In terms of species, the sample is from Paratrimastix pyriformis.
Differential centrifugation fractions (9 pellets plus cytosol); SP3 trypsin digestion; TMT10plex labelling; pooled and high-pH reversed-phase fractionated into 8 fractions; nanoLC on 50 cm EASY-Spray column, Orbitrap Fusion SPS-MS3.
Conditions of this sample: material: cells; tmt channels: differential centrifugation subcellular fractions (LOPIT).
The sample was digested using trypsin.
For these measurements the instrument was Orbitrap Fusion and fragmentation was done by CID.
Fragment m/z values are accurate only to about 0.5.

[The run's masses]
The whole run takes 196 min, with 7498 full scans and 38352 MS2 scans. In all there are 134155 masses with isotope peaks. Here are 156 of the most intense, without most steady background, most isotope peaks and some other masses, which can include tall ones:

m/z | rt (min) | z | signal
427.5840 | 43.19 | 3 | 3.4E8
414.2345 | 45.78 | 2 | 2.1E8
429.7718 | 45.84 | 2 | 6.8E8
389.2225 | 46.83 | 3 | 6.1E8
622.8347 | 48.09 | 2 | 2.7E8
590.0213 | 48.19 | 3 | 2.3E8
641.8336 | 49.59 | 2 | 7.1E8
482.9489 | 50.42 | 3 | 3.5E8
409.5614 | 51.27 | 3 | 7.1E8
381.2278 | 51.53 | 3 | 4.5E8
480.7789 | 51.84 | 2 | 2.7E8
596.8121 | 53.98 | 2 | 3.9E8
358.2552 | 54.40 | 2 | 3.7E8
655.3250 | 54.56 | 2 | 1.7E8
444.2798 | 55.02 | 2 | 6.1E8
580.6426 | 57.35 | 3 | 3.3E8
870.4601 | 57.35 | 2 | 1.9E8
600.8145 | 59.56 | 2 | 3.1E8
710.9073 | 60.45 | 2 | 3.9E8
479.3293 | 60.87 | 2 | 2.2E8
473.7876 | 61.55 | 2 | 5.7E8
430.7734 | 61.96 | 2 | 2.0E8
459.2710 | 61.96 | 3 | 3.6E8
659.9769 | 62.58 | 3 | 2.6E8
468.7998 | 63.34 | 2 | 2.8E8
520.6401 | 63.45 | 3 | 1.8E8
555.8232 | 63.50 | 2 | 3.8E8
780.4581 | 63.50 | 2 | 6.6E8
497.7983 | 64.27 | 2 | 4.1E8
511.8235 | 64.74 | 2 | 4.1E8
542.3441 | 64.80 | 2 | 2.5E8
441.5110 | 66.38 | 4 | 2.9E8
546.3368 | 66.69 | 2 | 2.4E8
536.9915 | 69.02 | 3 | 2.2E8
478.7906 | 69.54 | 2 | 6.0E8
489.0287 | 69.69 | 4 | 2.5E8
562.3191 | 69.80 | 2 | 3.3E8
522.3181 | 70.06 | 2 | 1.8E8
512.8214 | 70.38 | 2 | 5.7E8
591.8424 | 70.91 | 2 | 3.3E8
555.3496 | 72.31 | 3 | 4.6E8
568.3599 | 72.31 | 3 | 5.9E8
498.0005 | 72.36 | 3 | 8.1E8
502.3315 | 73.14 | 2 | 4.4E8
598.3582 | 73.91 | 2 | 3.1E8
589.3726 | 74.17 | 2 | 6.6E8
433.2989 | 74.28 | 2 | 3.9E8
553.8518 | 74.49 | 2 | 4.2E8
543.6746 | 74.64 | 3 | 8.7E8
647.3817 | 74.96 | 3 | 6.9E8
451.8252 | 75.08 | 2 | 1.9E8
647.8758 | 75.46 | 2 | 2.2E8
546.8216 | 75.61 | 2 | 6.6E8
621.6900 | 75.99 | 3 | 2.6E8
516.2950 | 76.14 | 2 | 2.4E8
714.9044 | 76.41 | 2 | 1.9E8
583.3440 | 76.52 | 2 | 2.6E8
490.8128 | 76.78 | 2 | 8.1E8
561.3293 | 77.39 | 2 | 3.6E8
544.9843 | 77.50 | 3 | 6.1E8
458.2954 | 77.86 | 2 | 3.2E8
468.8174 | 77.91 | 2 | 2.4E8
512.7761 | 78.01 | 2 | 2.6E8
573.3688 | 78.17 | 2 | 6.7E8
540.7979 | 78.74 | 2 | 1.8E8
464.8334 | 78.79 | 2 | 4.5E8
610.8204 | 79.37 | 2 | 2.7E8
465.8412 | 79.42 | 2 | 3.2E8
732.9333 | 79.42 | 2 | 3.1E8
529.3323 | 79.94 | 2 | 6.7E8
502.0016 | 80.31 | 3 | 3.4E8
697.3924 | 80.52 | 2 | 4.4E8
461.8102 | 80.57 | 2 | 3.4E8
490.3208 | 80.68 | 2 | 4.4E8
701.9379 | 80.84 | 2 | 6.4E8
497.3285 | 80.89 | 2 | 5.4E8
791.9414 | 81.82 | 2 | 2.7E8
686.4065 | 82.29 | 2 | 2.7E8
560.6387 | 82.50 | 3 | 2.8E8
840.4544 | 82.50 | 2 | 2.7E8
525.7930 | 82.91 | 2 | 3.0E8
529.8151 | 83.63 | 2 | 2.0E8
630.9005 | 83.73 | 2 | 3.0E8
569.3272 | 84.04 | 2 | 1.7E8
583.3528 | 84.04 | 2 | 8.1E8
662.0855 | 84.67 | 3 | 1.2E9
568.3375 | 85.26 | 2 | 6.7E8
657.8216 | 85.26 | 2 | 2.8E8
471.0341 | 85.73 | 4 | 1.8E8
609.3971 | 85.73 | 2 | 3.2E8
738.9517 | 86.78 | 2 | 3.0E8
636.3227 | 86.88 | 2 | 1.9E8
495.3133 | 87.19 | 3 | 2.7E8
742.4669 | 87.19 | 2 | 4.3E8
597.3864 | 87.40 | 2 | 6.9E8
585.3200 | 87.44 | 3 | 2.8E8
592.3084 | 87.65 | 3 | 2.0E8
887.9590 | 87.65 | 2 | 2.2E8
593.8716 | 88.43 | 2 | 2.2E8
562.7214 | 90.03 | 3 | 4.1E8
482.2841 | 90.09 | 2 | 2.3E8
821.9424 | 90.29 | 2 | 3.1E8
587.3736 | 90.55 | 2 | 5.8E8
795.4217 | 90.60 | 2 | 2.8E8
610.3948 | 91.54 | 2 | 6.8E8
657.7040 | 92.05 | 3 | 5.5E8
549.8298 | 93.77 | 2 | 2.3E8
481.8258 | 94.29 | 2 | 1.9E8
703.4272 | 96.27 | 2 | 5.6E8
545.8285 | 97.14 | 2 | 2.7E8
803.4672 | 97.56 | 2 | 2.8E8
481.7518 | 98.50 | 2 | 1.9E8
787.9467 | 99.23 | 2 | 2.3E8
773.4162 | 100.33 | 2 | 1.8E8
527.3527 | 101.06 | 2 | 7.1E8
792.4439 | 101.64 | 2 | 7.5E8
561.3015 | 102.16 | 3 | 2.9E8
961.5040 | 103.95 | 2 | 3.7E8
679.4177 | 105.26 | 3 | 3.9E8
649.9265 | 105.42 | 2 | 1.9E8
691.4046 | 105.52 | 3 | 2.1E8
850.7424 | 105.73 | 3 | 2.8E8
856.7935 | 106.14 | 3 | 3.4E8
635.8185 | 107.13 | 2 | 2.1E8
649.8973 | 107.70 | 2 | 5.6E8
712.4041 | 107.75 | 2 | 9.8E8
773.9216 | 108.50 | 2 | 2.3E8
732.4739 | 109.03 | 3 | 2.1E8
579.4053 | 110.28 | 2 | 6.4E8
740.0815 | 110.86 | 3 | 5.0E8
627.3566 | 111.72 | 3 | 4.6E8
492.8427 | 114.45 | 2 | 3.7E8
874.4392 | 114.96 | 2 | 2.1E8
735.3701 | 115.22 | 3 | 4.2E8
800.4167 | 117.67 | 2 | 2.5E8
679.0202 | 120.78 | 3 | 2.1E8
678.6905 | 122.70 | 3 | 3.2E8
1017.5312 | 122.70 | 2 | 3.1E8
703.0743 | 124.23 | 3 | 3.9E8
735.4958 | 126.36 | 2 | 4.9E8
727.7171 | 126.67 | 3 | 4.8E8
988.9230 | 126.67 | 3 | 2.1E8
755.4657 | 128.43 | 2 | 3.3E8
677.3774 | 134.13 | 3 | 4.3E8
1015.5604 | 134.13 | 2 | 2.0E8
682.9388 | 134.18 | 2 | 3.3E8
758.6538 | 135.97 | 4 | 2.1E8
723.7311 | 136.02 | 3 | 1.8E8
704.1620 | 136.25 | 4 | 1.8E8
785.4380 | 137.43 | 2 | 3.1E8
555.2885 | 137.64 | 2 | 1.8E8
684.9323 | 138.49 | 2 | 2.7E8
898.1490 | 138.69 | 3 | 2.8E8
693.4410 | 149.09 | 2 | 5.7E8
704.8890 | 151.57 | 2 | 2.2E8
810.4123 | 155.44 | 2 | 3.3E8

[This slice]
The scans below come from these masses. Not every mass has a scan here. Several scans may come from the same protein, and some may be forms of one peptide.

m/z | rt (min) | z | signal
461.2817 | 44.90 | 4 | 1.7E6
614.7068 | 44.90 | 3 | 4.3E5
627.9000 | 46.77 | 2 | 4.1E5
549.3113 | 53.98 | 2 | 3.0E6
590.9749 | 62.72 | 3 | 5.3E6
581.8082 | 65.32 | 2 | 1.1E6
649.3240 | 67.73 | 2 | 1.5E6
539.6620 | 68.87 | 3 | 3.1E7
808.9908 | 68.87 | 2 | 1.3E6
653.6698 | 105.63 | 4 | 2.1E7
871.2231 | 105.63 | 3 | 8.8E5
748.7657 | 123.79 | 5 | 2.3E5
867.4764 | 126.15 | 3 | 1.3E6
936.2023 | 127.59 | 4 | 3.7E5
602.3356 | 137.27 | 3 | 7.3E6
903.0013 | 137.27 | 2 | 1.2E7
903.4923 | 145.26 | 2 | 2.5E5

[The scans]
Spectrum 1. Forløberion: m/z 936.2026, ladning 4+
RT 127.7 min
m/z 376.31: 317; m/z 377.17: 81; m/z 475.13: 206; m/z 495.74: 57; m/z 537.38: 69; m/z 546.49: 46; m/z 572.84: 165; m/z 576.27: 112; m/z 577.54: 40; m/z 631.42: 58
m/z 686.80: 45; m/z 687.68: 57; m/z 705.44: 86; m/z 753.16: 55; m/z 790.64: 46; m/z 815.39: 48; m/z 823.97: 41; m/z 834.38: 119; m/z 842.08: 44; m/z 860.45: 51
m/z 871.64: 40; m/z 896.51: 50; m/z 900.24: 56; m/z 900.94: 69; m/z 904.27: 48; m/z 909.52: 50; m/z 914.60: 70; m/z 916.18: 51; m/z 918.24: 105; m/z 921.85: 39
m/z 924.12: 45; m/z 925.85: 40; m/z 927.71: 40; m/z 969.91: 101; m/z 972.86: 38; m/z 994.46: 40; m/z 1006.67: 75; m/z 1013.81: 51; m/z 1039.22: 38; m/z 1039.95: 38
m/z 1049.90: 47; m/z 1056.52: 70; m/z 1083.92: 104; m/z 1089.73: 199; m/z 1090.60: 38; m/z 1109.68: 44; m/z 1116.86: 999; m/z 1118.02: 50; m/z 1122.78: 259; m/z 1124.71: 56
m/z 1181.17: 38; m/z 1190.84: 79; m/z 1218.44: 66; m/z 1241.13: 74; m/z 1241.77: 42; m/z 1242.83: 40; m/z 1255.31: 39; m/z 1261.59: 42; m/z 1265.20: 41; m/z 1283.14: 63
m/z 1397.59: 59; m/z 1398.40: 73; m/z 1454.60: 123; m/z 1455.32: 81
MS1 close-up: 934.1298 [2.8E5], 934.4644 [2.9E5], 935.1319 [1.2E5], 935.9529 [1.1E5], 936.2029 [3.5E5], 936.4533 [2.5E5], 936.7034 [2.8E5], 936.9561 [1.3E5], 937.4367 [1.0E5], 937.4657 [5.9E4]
Annotation: {"y1 +K[+229.1629]": 376.31, "y2 +V": 475.13, "y3 +T": 576.27, "y4 +E": 705.44, "y5 +E": 834.38, "y14^2": 1109.68, "b11": 1261.59, "y1+i": 377.17}
Match: [+229.1629]-TASGEDAETAVTC[+57.0215]EFDYK[+229.1629]EDDIEETVK[+229.1629] selected as M+2 [90%]

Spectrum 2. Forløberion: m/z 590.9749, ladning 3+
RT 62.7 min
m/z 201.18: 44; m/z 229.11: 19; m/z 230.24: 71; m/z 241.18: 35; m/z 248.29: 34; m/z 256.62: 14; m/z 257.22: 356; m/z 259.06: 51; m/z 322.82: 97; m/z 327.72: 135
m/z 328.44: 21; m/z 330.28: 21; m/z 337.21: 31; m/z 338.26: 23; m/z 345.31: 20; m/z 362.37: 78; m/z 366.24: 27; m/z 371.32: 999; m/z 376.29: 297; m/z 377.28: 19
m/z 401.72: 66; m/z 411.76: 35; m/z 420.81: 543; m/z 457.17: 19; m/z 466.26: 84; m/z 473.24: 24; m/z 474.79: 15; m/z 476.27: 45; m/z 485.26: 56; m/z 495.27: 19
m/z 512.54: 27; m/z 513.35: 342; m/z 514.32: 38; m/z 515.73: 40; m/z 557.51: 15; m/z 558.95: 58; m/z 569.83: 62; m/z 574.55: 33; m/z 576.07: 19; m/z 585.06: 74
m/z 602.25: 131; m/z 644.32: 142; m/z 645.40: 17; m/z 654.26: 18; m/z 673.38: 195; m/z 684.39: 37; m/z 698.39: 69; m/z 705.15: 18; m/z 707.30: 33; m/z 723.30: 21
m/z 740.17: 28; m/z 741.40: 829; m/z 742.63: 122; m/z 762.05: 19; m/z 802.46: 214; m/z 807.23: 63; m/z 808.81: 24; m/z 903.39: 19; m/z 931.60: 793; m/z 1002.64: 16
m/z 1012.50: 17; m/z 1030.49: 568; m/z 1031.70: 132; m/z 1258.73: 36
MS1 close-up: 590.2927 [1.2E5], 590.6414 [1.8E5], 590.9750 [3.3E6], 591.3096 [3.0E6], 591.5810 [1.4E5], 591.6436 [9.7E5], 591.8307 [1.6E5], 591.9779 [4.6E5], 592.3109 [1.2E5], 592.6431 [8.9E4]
Annotation: {"y1 +K[+229.1629]": 376.29, "y2 +H": 513.35, "y2^2": 257.22, "y3 +M": 644.32, "y3^2": 322.82, "y4 +P": 741.40, "y4^2": 371.32, "y5^2 +V": 420.81, "y6^2 +E": 485.26, "b1 +[+229.1629]-D": 345.31, "b2 +Q": 473.24, "b3 +E": 602.25, "b4 +A": 673.38, "b5 +E": 802.46, "b5^2": 401.72, "b6 +E": 931.60, "b6^2": 466.26, "b7 +V": 1030.49, "b7^2": 515.73, "b9 +PM": 1258.73, "b10^2 +H": 698.39, "y1+i": 377.28, "y2+i": 514.32, "y3+i": 645.40}
Match: [+229.1629]-DQEAEEVPMHK[+229.1629] [99%]

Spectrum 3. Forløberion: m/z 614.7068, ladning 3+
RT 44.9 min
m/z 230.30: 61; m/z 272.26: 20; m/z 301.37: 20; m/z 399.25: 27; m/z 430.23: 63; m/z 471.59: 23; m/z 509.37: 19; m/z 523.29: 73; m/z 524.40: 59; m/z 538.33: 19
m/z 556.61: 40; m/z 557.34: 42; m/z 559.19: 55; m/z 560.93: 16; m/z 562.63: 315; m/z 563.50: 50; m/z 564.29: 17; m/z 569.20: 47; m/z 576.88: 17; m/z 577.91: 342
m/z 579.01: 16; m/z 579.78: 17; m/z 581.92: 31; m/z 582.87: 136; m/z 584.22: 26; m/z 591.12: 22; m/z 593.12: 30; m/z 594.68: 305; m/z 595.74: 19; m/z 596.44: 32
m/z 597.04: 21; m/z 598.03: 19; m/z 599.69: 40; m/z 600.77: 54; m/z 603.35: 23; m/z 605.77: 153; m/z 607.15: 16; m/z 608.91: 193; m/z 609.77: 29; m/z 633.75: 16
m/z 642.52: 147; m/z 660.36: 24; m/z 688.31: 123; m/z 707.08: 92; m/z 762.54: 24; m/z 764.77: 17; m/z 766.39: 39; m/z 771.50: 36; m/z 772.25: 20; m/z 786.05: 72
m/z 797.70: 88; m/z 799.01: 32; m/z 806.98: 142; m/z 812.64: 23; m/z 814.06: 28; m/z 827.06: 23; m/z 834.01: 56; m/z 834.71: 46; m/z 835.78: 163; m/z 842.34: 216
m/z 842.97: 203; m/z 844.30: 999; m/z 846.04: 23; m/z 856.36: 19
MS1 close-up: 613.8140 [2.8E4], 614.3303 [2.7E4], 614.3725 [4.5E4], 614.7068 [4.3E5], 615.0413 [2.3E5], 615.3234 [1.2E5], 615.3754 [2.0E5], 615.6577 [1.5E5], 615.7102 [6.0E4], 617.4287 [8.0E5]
Annotation: {"y5": 797.70, "y5^2": 399.25, "y6^2 +K[+229.1629]": 577.91, "y7^2 +E": 642.52, "y8^2 +E": 707.08, "y9^2 +E": 771.50, "b2 +[+229.1629]-AE": 430.23, "b3 +E": 559.19, "b4 +E": 688.31, "b5^2 +K[+229.1629]": 523.29, "b8^2 +PAK[+229.1629]": 786.05, "b9^2 +P": 834.71, "prec-H2O^3": 608.91}
Match: [+229.1629]-AEEEK[+229.1629]PAK[+229.1629]PR [99%]

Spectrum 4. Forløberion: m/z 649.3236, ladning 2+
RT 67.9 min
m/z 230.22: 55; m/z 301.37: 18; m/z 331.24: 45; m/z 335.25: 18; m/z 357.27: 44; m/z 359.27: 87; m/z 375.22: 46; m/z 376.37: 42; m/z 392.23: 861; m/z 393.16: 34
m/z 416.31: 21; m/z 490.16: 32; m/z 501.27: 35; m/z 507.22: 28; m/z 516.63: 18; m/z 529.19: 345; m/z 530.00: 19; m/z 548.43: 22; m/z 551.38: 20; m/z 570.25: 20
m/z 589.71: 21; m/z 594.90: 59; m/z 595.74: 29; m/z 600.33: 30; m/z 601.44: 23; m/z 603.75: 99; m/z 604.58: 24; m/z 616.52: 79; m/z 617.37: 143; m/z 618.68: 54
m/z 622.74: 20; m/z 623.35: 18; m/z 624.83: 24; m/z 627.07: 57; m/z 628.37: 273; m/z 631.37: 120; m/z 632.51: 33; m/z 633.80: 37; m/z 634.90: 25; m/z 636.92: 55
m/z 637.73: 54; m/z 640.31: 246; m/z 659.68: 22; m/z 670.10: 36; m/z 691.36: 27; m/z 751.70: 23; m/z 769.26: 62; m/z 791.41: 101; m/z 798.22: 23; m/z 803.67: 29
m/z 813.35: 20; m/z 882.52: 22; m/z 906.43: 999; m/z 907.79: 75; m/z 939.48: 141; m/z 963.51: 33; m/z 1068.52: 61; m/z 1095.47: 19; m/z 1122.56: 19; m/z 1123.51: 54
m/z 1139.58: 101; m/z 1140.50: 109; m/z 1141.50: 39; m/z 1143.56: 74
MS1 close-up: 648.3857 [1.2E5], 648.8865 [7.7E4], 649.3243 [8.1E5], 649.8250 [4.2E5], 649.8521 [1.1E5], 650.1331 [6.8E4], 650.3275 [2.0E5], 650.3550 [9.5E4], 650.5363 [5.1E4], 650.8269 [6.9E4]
Annotation: {"y3 +GC[+57.0215]R": 392.23, "y4 +D": 507.22, "y5 +Y": 670.10, "y6 +V": 769.26, "y7 +L": 882.52, "y8 +G": 939.48, "b1 +[+229.1629]-E": 359.27, "b2 +G": 416.31, "b3 +L": 529.19, "b4 +V": 628.37, "b5 +Y": 791.41, "b6 +D": 906.43, "b7 +G": 963.51, "b8 +C[+57.0215]": 1123.51, "y3-NH3": 375.22, "y4-NH3": 490.16, "a1": 331.24, "a3": 501.27, "a4": 600.33, "prec-H2O^2": 640.31, "y3+i": 393.16, "b3+i": 530.00}
Match: [+229.1629]-EGLVYDGC[+57.0215]R [99%]

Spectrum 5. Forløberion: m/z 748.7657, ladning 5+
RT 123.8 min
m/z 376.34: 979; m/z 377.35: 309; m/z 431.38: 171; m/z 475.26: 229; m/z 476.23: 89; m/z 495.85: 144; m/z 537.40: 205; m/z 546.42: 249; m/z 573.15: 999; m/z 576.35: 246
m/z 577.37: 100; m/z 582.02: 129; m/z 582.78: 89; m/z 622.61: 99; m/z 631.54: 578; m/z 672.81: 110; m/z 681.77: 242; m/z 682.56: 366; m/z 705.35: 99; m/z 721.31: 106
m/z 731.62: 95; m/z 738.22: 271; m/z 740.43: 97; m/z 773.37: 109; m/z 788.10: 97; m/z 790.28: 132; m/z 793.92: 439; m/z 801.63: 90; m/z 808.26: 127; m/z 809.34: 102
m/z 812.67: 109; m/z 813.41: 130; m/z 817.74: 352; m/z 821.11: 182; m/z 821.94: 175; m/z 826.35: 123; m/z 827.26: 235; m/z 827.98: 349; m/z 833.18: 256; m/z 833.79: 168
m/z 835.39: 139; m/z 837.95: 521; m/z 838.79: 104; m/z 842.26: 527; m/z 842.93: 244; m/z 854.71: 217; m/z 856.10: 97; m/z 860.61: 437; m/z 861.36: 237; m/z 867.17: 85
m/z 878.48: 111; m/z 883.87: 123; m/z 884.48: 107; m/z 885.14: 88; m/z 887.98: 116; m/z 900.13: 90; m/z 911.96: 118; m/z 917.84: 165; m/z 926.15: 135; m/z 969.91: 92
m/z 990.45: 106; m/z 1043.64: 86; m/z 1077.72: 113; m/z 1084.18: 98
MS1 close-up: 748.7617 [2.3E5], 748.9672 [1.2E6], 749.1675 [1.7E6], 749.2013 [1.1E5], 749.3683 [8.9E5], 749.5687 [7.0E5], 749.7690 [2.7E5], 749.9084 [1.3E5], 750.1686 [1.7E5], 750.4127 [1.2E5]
Annotation: {"y1 +K[+229.1629]": 376.34, "y2 +V": 475.26, "y3 +T": 576.35, "y4 +E": 705.35, "b6": 790.28, "b7 +A": 861.36, "b8 +E": 990.45, "b14^2": 826.35, "b15^2 +F": 900.13, "b4 or b9^2": 546.42, "y1+i": 377.35, "y2+i": 476.23, "y3+i": 577.37}
Match: [+229.1629]-TASGEDAETAVTC[+57.0215]EFDYK[+229.1629]EDDIEETVK[+229.1629] [90%]

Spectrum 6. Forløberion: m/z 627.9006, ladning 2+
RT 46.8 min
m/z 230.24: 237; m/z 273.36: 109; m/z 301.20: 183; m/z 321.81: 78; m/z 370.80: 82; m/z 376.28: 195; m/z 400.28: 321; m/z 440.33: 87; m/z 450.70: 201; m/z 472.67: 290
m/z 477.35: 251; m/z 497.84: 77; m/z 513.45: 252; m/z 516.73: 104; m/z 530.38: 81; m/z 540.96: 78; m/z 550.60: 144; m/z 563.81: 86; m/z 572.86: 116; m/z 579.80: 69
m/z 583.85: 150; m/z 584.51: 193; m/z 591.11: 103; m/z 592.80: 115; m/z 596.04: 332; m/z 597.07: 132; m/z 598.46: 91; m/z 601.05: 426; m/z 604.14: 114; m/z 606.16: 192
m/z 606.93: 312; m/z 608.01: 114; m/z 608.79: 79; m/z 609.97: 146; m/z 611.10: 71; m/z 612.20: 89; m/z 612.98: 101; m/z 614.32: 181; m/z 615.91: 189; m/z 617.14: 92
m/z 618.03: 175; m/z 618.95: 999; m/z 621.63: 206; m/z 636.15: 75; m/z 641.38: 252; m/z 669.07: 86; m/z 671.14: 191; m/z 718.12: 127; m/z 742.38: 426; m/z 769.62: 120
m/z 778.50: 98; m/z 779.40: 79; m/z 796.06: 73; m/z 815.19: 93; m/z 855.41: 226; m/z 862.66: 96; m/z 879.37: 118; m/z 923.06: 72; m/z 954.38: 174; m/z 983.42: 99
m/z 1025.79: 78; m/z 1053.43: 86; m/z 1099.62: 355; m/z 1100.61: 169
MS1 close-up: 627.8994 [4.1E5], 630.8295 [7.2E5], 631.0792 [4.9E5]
Annotation: {"y1 +K[+229.1629]": 376.28, "y5": 742.38, "y6 +I": 855.41, "b1 +[+229.1629]-A": 301.20, "b2 +V": 400.28, "b3 +I": 513.45, "b4 +A": 584.51, "b7 +HAS": 879.37, "a1": 273.36, "prec-H2O^2": 618.95}
Match: [+229.1629]-AVIAHASK[+229.1629] [50%]

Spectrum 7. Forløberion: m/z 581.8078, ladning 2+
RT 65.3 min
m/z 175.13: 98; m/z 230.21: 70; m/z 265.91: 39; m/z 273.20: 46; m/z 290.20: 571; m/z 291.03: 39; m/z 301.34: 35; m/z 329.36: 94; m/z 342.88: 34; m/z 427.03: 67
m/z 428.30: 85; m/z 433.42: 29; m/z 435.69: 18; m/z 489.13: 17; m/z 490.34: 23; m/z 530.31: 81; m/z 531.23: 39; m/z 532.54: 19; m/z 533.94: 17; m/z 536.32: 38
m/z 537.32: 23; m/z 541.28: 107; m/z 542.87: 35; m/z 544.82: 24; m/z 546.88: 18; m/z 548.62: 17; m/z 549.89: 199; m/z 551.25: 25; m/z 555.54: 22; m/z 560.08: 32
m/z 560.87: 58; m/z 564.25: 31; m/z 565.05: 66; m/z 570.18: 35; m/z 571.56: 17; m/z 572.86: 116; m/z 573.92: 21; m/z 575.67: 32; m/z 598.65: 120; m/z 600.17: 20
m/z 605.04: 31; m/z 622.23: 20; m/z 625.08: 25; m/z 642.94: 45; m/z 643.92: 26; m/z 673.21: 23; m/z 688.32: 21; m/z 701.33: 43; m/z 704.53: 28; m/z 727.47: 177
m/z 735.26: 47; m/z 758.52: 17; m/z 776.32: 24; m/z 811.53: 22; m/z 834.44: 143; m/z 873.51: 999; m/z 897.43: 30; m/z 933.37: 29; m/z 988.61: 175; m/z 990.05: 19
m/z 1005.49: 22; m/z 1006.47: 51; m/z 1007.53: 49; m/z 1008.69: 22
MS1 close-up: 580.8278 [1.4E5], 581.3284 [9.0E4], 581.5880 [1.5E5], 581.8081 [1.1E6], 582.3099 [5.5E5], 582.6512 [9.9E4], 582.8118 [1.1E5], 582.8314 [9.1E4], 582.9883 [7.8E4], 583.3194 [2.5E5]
Annotation: {"y1 +R": 175.13, "y2 +D": 290.20, "y6": 735.26, "y7 +V": 834.44, "b1 +[+229.1629]-V": 329.36, "b2 +V": 428.30, "b3 +L": 541.28, "b4 +C[+57.0215]": 701.33, "b5 +G": 758.52, "b6 +D": 873.51, "b7 +D": 988.61, "y2-NH3": 273.20, "a1": 301.34, "prec-H2O^2": 572.86}
Match: [+229.1629]-VVLC[+57.0215]GDDR [99%]

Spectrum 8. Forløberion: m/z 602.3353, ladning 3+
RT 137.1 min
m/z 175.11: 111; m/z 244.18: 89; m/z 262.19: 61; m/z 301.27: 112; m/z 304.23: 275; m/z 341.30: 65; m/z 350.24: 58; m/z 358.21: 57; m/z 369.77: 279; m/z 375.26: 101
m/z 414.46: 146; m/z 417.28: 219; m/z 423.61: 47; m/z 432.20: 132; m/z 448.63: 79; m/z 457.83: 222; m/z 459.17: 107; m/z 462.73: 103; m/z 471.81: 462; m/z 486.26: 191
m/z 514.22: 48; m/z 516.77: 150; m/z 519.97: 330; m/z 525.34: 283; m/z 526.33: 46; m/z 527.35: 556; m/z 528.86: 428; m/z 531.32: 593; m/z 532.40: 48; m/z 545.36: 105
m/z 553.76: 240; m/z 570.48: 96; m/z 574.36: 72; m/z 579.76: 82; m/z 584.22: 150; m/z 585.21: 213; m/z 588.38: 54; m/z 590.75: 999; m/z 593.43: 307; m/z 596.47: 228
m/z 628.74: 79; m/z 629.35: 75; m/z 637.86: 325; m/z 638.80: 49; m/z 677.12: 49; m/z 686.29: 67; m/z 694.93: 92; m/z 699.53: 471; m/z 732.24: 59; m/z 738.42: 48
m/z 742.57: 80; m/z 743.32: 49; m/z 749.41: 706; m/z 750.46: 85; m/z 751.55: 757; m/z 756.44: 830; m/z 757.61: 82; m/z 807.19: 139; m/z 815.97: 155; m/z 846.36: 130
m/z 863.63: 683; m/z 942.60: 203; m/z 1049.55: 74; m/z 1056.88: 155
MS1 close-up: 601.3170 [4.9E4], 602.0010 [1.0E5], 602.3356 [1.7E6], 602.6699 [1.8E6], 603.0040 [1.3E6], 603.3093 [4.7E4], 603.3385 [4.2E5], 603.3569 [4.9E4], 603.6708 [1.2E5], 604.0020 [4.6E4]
Annotation: {"y1 +R": 175.11, "y2 +E": 304.23, "y3 +L": 417.28, "y4 +N": 531.32, "y6 +FA": 749.41, "y6^2": 375.26, "y7 +N": 863.63, "y7^2": 432.20, "y8 +W": 1049.55, "y8^2": 525.34, "y9^2 +G": 553.76, "b1 +[+229.1629]-A": 301.27, "b2 +L": 414.46, "b3 +I": 527.35, "b5 +AT": 699.53, "b6 +G": 756.44, "b7 +W": 942.60, "b7^2": 471.81, "b8^2 +N": 528.86, "b10^2 +FA": 637.86, "b11^2 +N": 694.93, "b12^2 +L": 751.55, "b13^2 +E": 815.97, "y4-NH3": 514.22, "b6-H2O": 738.42, "b8-H2O^2": 519.97, "b9-H2O^2": 593.43, "b12-H2O^2": 742.57, "b13-H2O^2": 807.19, "a4": 570.48, "prec-H2O^3": 596.47, "y4+i": 532.40, "y6+i": 750.46, "b6+i": 757.61}
Match: [+229.1629]-ALIATGWNFANLER [99%]

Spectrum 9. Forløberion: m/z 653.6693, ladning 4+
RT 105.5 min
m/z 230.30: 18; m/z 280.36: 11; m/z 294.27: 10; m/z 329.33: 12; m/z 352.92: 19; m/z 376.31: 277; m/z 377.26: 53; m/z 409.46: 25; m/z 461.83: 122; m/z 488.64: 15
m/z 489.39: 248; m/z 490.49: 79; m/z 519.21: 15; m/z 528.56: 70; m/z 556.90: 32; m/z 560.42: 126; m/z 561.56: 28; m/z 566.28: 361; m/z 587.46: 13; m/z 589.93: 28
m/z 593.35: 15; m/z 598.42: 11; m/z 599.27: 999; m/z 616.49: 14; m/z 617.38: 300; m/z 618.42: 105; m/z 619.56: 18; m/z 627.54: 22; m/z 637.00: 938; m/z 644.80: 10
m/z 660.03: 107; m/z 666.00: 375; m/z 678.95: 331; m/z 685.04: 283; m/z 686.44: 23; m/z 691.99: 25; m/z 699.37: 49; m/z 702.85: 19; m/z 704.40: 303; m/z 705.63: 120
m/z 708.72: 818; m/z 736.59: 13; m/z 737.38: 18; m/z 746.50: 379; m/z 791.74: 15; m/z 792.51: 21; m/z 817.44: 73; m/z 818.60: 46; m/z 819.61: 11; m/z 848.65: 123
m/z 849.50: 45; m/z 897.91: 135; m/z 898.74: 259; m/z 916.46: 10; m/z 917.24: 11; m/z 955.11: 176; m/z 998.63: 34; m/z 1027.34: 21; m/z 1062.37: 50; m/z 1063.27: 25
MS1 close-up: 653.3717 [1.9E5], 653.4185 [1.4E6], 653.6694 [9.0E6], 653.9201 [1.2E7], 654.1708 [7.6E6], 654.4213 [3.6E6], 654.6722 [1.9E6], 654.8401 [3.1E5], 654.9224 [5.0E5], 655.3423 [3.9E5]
Annotation: {"y1 +K[+229.1629]": 376.31, "y2 +L": 489.39, "y3 +A": 560.42, "y4 +G": 617.38, "y5 +S": 704.40, "y6 +I": 817.44, "y6^2": 409.46, "b6^2": 691.99, "b9^2 +SLL": 848.65, "b9^3": 566.28, "b10^2 +V": 897.91, "b11^2 +I": 955.11, "b11^3": 637.00, "b12^2 +S": 998.63, "b12^3": 666.00, "b13^3 +G": 685.04, "b14^2 +A": 1062.37, "b14^3": 708.72, "b15^3 +L": 746.50, "y5-H2O": 686.44, "b10^3 or y4-H2O": 599.27, "b12-H2O^3 or b12-NH3^3": 660.03, "y1+i": 377.26, "y2+i": 490.49, "y3+i": 561.56, "y4+i": 618.42, "y6+i": 818.60}
Match: [+229.1629]-K[+229.1629]PPK[+229.1629]EDSLLVISGALK[+229.1629] [99%]

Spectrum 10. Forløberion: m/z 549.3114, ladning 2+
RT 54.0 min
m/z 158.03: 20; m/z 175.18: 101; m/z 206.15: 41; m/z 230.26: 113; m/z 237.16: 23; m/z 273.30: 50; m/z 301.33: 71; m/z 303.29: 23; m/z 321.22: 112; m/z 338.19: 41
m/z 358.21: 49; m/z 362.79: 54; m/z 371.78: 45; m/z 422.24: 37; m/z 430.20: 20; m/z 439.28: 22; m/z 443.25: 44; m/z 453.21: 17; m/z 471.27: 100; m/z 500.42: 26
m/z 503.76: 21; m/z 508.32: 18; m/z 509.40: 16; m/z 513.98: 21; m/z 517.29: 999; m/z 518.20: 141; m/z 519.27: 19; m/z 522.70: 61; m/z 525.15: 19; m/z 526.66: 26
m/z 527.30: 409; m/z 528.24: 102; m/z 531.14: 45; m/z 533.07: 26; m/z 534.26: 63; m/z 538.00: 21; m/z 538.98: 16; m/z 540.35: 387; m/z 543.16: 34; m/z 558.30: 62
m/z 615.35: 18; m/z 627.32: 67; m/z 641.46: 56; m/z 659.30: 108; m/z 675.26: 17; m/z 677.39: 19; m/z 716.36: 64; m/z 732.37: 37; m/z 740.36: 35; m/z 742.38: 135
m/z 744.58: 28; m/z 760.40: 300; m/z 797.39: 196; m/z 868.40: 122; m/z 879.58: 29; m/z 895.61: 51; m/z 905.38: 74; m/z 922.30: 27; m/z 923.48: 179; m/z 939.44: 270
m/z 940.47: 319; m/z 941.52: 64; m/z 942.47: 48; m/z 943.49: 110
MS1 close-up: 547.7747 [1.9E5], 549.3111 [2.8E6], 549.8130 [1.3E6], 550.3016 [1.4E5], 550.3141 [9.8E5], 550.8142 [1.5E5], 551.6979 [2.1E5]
Annotation: {"y1 +R": 175.18, "y2 +Y": 338.19, "y3 +T": 439.28, "y5 +ST": 627.32, "y6 +L": 740.36, "y7 +G": 797.39, "b1 +[+229.1629]-A": 301.33, "b2 +G": 358.21, "b3 +L": 471.27, "b4 +S": 558.30, "b5 +T": 659.30, "b6 +T": 760.40, "b7 +Y": 923.48, "y1-NH3": 158.03, "y2-NH3": 321.22, "y3-NH3": 422.24, "b5-H2O": 641.46, "b6-H2O": 742.38, "b7-H2O": 905.38, "a1": 273.30, "a3": 443.25}
Match: [+229.1629]-AGLSTTYR [99%]

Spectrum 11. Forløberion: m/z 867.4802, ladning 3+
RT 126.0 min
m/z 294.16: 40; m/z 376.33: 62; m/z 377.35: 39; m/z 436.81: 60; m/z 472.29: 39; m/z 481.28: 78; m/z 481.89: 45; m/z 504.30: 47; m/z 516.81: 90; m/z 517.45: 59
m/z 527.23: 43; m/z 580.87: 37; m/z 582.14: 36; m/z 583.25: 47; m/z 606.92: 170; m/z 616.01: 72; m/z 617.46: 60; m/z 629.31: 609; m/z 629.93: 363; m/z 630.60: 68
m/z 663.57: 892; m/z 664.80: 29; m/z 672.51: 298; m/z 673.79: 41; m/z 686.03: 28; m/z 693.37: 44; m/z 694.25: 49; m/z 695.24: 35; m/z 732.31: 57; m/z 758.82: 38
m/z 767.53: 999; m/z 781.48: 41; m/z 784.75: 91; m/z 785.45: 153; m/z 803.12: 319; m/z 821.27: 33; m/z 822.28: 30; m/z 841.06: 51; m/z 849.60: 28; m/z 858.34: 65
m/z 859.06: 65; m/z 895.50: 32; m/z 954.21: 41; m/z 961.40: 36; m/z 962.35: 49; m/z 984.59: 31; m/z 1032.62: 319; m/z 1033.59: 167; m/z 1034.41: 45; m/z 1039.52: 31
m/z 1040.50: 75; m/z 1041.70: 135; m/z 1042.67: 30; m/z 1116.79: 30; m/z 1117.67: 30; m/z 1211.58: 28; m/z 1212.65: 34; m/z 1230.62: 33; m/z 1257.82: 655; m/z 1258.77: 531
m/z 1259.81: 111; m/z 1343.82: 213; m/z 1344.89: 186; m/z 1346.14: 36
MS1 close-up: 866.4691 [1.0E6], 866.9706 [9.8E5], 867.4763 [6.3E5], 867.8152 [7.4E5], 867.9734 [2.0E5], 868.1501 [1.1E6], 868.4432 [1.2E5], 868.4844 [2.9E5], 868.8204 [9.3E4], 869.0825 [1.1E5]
Annotation: {"y5": 527.23, "y9": 895.50, "y12^2 +PPA": 580.87, "y13 +P": 1257.82, "y13^2": 629.31, "y14^2 +L": 686.03, "y16^2 +PT": 784.75, "b2 +[+229.1629]-EI": 472.29, "b8": 1032.62, "b8^2": 516.81, "b10 +PT": 1230.62, "b11 +L": 1343.82, "b11^2": 672.51, "y8-NH3": 781.48, "b10-H2O": 1212.65, "b8+i": 1033.59, "y13+i": 1258.77, "b11+i": 1344.89}
Match: [+229.1629]-EIPYTGAAPTLPPPAPTGLPAPSR [90%]

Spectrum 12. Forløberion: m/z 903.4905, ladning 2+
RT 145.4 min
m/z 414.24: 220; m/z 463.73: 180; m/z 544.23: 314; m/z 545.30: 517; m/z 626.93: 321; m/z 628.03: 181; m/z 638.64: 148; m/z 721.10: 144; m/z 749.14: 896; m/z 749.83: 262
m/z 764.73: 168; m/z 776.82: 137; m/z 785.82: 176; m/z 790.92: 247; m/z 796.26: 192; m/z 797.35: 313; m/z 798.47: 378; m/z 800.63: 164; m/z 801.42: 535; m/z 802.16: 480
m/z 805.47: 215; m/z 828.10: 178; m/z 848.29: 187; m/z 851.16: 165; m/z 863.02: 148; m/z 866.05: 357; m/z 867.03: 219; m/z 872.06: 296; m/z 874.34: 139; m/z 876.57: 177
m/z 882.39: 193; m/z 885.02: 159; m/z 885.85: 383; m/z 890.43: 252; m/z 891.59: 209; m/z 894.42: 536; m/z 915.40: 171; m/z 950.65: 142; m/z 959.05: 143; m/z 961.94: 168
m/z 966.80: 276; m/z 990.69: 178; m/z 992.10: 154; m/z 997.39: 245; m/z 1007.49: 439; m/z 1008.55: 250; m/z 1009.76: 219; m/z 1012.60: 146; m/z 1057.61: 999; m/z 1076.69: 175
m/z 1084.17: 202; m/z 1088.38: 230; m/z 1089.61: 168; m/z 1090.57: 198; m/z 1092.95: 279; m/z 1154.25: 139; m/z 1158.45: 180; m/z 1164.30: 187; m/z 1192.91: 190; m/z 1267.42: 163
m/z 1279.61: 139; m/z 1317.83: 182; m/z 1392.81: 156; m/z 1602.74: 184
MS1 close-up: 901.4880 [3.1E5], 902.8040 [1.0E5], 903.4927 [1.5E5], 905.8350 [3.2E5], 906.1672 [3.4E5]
Annotation: none
Match: no reliable match

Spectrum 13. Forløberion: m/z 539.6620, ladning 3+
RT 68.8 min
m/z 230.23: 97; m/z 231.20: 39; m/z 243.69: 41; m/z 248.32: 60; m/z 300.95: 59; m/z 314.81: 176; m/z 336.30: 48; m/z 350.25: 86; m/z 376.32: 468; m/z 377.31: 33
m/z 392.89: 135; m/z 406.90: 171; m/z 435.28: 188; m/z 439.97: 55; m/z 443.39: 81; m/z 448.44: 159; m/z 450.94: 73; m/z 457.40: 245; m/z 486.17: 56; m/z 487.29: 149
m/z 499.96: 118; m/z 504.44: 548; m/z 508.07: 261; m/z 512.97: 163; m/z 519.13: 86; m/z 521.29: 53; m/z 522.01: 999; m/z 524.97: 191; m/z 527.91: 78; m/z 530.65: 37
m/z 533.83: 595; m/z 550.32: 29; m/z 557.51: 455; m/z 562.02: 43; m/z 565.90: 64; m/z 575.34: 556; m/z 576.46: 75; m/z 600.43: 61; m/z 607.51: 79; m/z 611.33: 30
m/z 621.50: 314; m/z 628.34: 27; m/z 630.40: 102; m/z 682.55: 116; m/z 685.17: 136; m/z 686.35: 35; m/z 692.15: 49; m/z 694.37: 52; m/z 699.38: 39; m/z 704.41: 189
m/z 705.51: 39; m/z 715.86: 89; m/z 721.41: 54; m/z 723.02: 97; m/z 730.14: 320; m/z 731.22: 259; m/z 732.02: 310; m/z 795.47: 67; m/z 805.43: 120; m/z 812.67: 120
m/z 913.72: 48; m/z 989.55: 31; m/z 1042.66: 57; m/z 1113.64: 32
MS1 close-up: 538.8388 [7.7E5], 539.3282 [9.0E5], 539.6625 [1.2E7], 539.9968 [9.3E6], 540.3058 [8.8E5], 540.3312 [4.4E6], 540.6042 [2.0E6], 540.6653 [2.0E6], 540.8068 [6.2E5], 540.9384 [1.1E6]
Annotation: {"y1 +K[+229.1629]": 376.32, "y2 +Q": 504.44, "y3 +A": 575.34, "y4 +E": 704.41, "y5 +T": 805.43, "y7 +AL": 989.55, "b3 +[+229.1629]-RLE": 628.34, "b3^2": 314.81, "b4 +A": 699.38, "b4^2": 350.25, "b5 +L": 812.67, "b5^2": 406.90, "b6 +T": 913.72, "b6^2": 457.40, "b7 +E": 1042.66, "b7^2": 522.01, "b8 +A": 1113.64, "b8^2": 557.51, "b9^2 +Q": 621.50, "y2-NH3": 487.29, "b3-NH3": 611.33, "b4-NH3": 682.55, "b5-NH3": 795.47, "b6-H2O^2": 448.44, "b7-H2O^2": 512.97, "a3": 600.43, "prec-H2O^3": 533.83, "y1+i": 377.31, "y3+i": 576.46, "y4+i": 705.51}
Match: [+229.1629]-RLEALTEAQK[+229.1629] [99%]

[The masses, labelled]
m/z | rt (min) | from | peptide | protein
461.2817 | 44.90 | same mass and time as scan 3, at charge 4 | [+229.1629]-AEEEK[+229.1629]PAK[+229.1629]PR | Alpha/beta-glucosidase agdc (A0ABQ8UG69)
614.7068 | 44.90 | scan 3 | [+229.1629]-AEEEK[+229.1629]PAK[+229.1629]PR | Alpha/beta-glucosidase agdc (A0ABQ8UG69)
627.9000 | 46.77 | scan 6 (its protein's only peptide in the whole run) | [+229.1629]-AVIAHASK[+229.1629] (uncertain) | Uncharacterized protein (A0ABQ8U699), if the peptide is right (rests on one peptide)
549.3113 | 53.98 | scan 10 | [+229.1629]-AGLSTTYR | DNA double-strand break repair Rad50 ATPase (A0ABQ8UHA0)
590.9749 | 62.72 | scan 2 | [+229.1629]-DQEAEEVPMHK[+229.1629] | Major facilitator superfamily (MFS) profile domain-containing protein (A0ABQ8UDY6)
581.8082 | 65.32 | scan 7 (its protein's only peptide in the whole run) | [+229.1629]-VVLC[+57.0215]GDDR | Uncharacterized protein (A0ABQ8UUQ2) (rests on one peptide)
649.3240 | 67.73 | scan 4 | [+229.1629]-EGLVYDGC[+57.0215]R | DNA double-strand break repair Rad50 ATPase (A0ABQ8UHA0)
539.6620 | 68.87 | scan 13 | [+229.1629]-RLEALTEAQK[+229.1629] | Alpha/beta-glucosidase agdc (A0ABQ8UG69)
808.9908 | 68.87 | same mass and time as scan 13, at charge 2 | [+229.1629]-RLEALTEAQK[+229.1629] | Alpha/beta-glucosidase agdc (A0ABQ8UG69)
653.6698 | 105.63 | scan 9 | [+229.1629]-K[+229.1629]PPK[+229.1629]EDSLLVISGALK[+229.1629] | Alpha/beta-glucosidase agdc (A0ABQ8UG69)
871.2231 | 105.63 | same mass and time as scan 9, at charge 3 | [+229.1629]-K[+229.1629]PPK[+229.1629]EDSLLVISGALK[+229.1629] | Alpha/beta-glucosidase agdc (A0ABQ8UG69)
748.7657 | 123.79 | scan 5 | [+229.1629]-TASGEDAETAVTC[+57.0215]EFDYK[+229.1629]EDDIEETVK[+229.1629] | Alpha/beta-glucosidase agdc (A0ABQ8UG69)
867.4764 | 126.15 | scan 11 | [+229.1629]-EIPYTGAAPTLPPPAPTGLPAPSR | Major facilitator superfamily (MFS) profile domain-containing protein (A0ABQ8UDY6)
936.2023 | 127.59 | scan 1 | [+229.1629]-TASGEDAETAVTC[+57.0215]EFDYK[+229.1629]EDDIEETVK[+229.1629] selected as M+2 | Alpha/beta-glucosidase agdc (A0ABQ8UG69)
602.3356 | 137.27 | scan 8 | [+229.1629]-ALIATGWNFANLER | Alpha/beta-glucosidase agdc (A0ABQ8UG69)
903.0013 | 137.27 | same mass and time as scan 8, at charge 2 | [+229.1629]-ALIATGWNFANLER | Alpha/beta-glucosidase agdc (A0ABQ8UG69)
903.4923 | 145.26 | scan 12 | unknown | -

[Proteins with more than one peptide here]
- Scans 1, 3, 5, 8, 9 and 13: 5 peptides of Alpha/beta-glucosidase agdc (PAPYR_7797, A0ABQ8UG69). These scans cover residues 90-103, 255-270, 273-299, 340-349 and 604-613 of its 619 residues.
- Scans 2 and 11: 2 peptides of Major facilitator superfamily (MFS) profile domain-containing protein (PAPYR_9444, A0ABQ8UDY6). These scans cover residues 259-282 and 609-619 of its 796 residues.
- Scans 4 and 10: 2 peptides of DNA double-strand break repair Rad50 ATPase (PAPYR_7338, A0ABQ8UHA0). These scans cover residues 8-15 and 501-509 of its 2088 residues.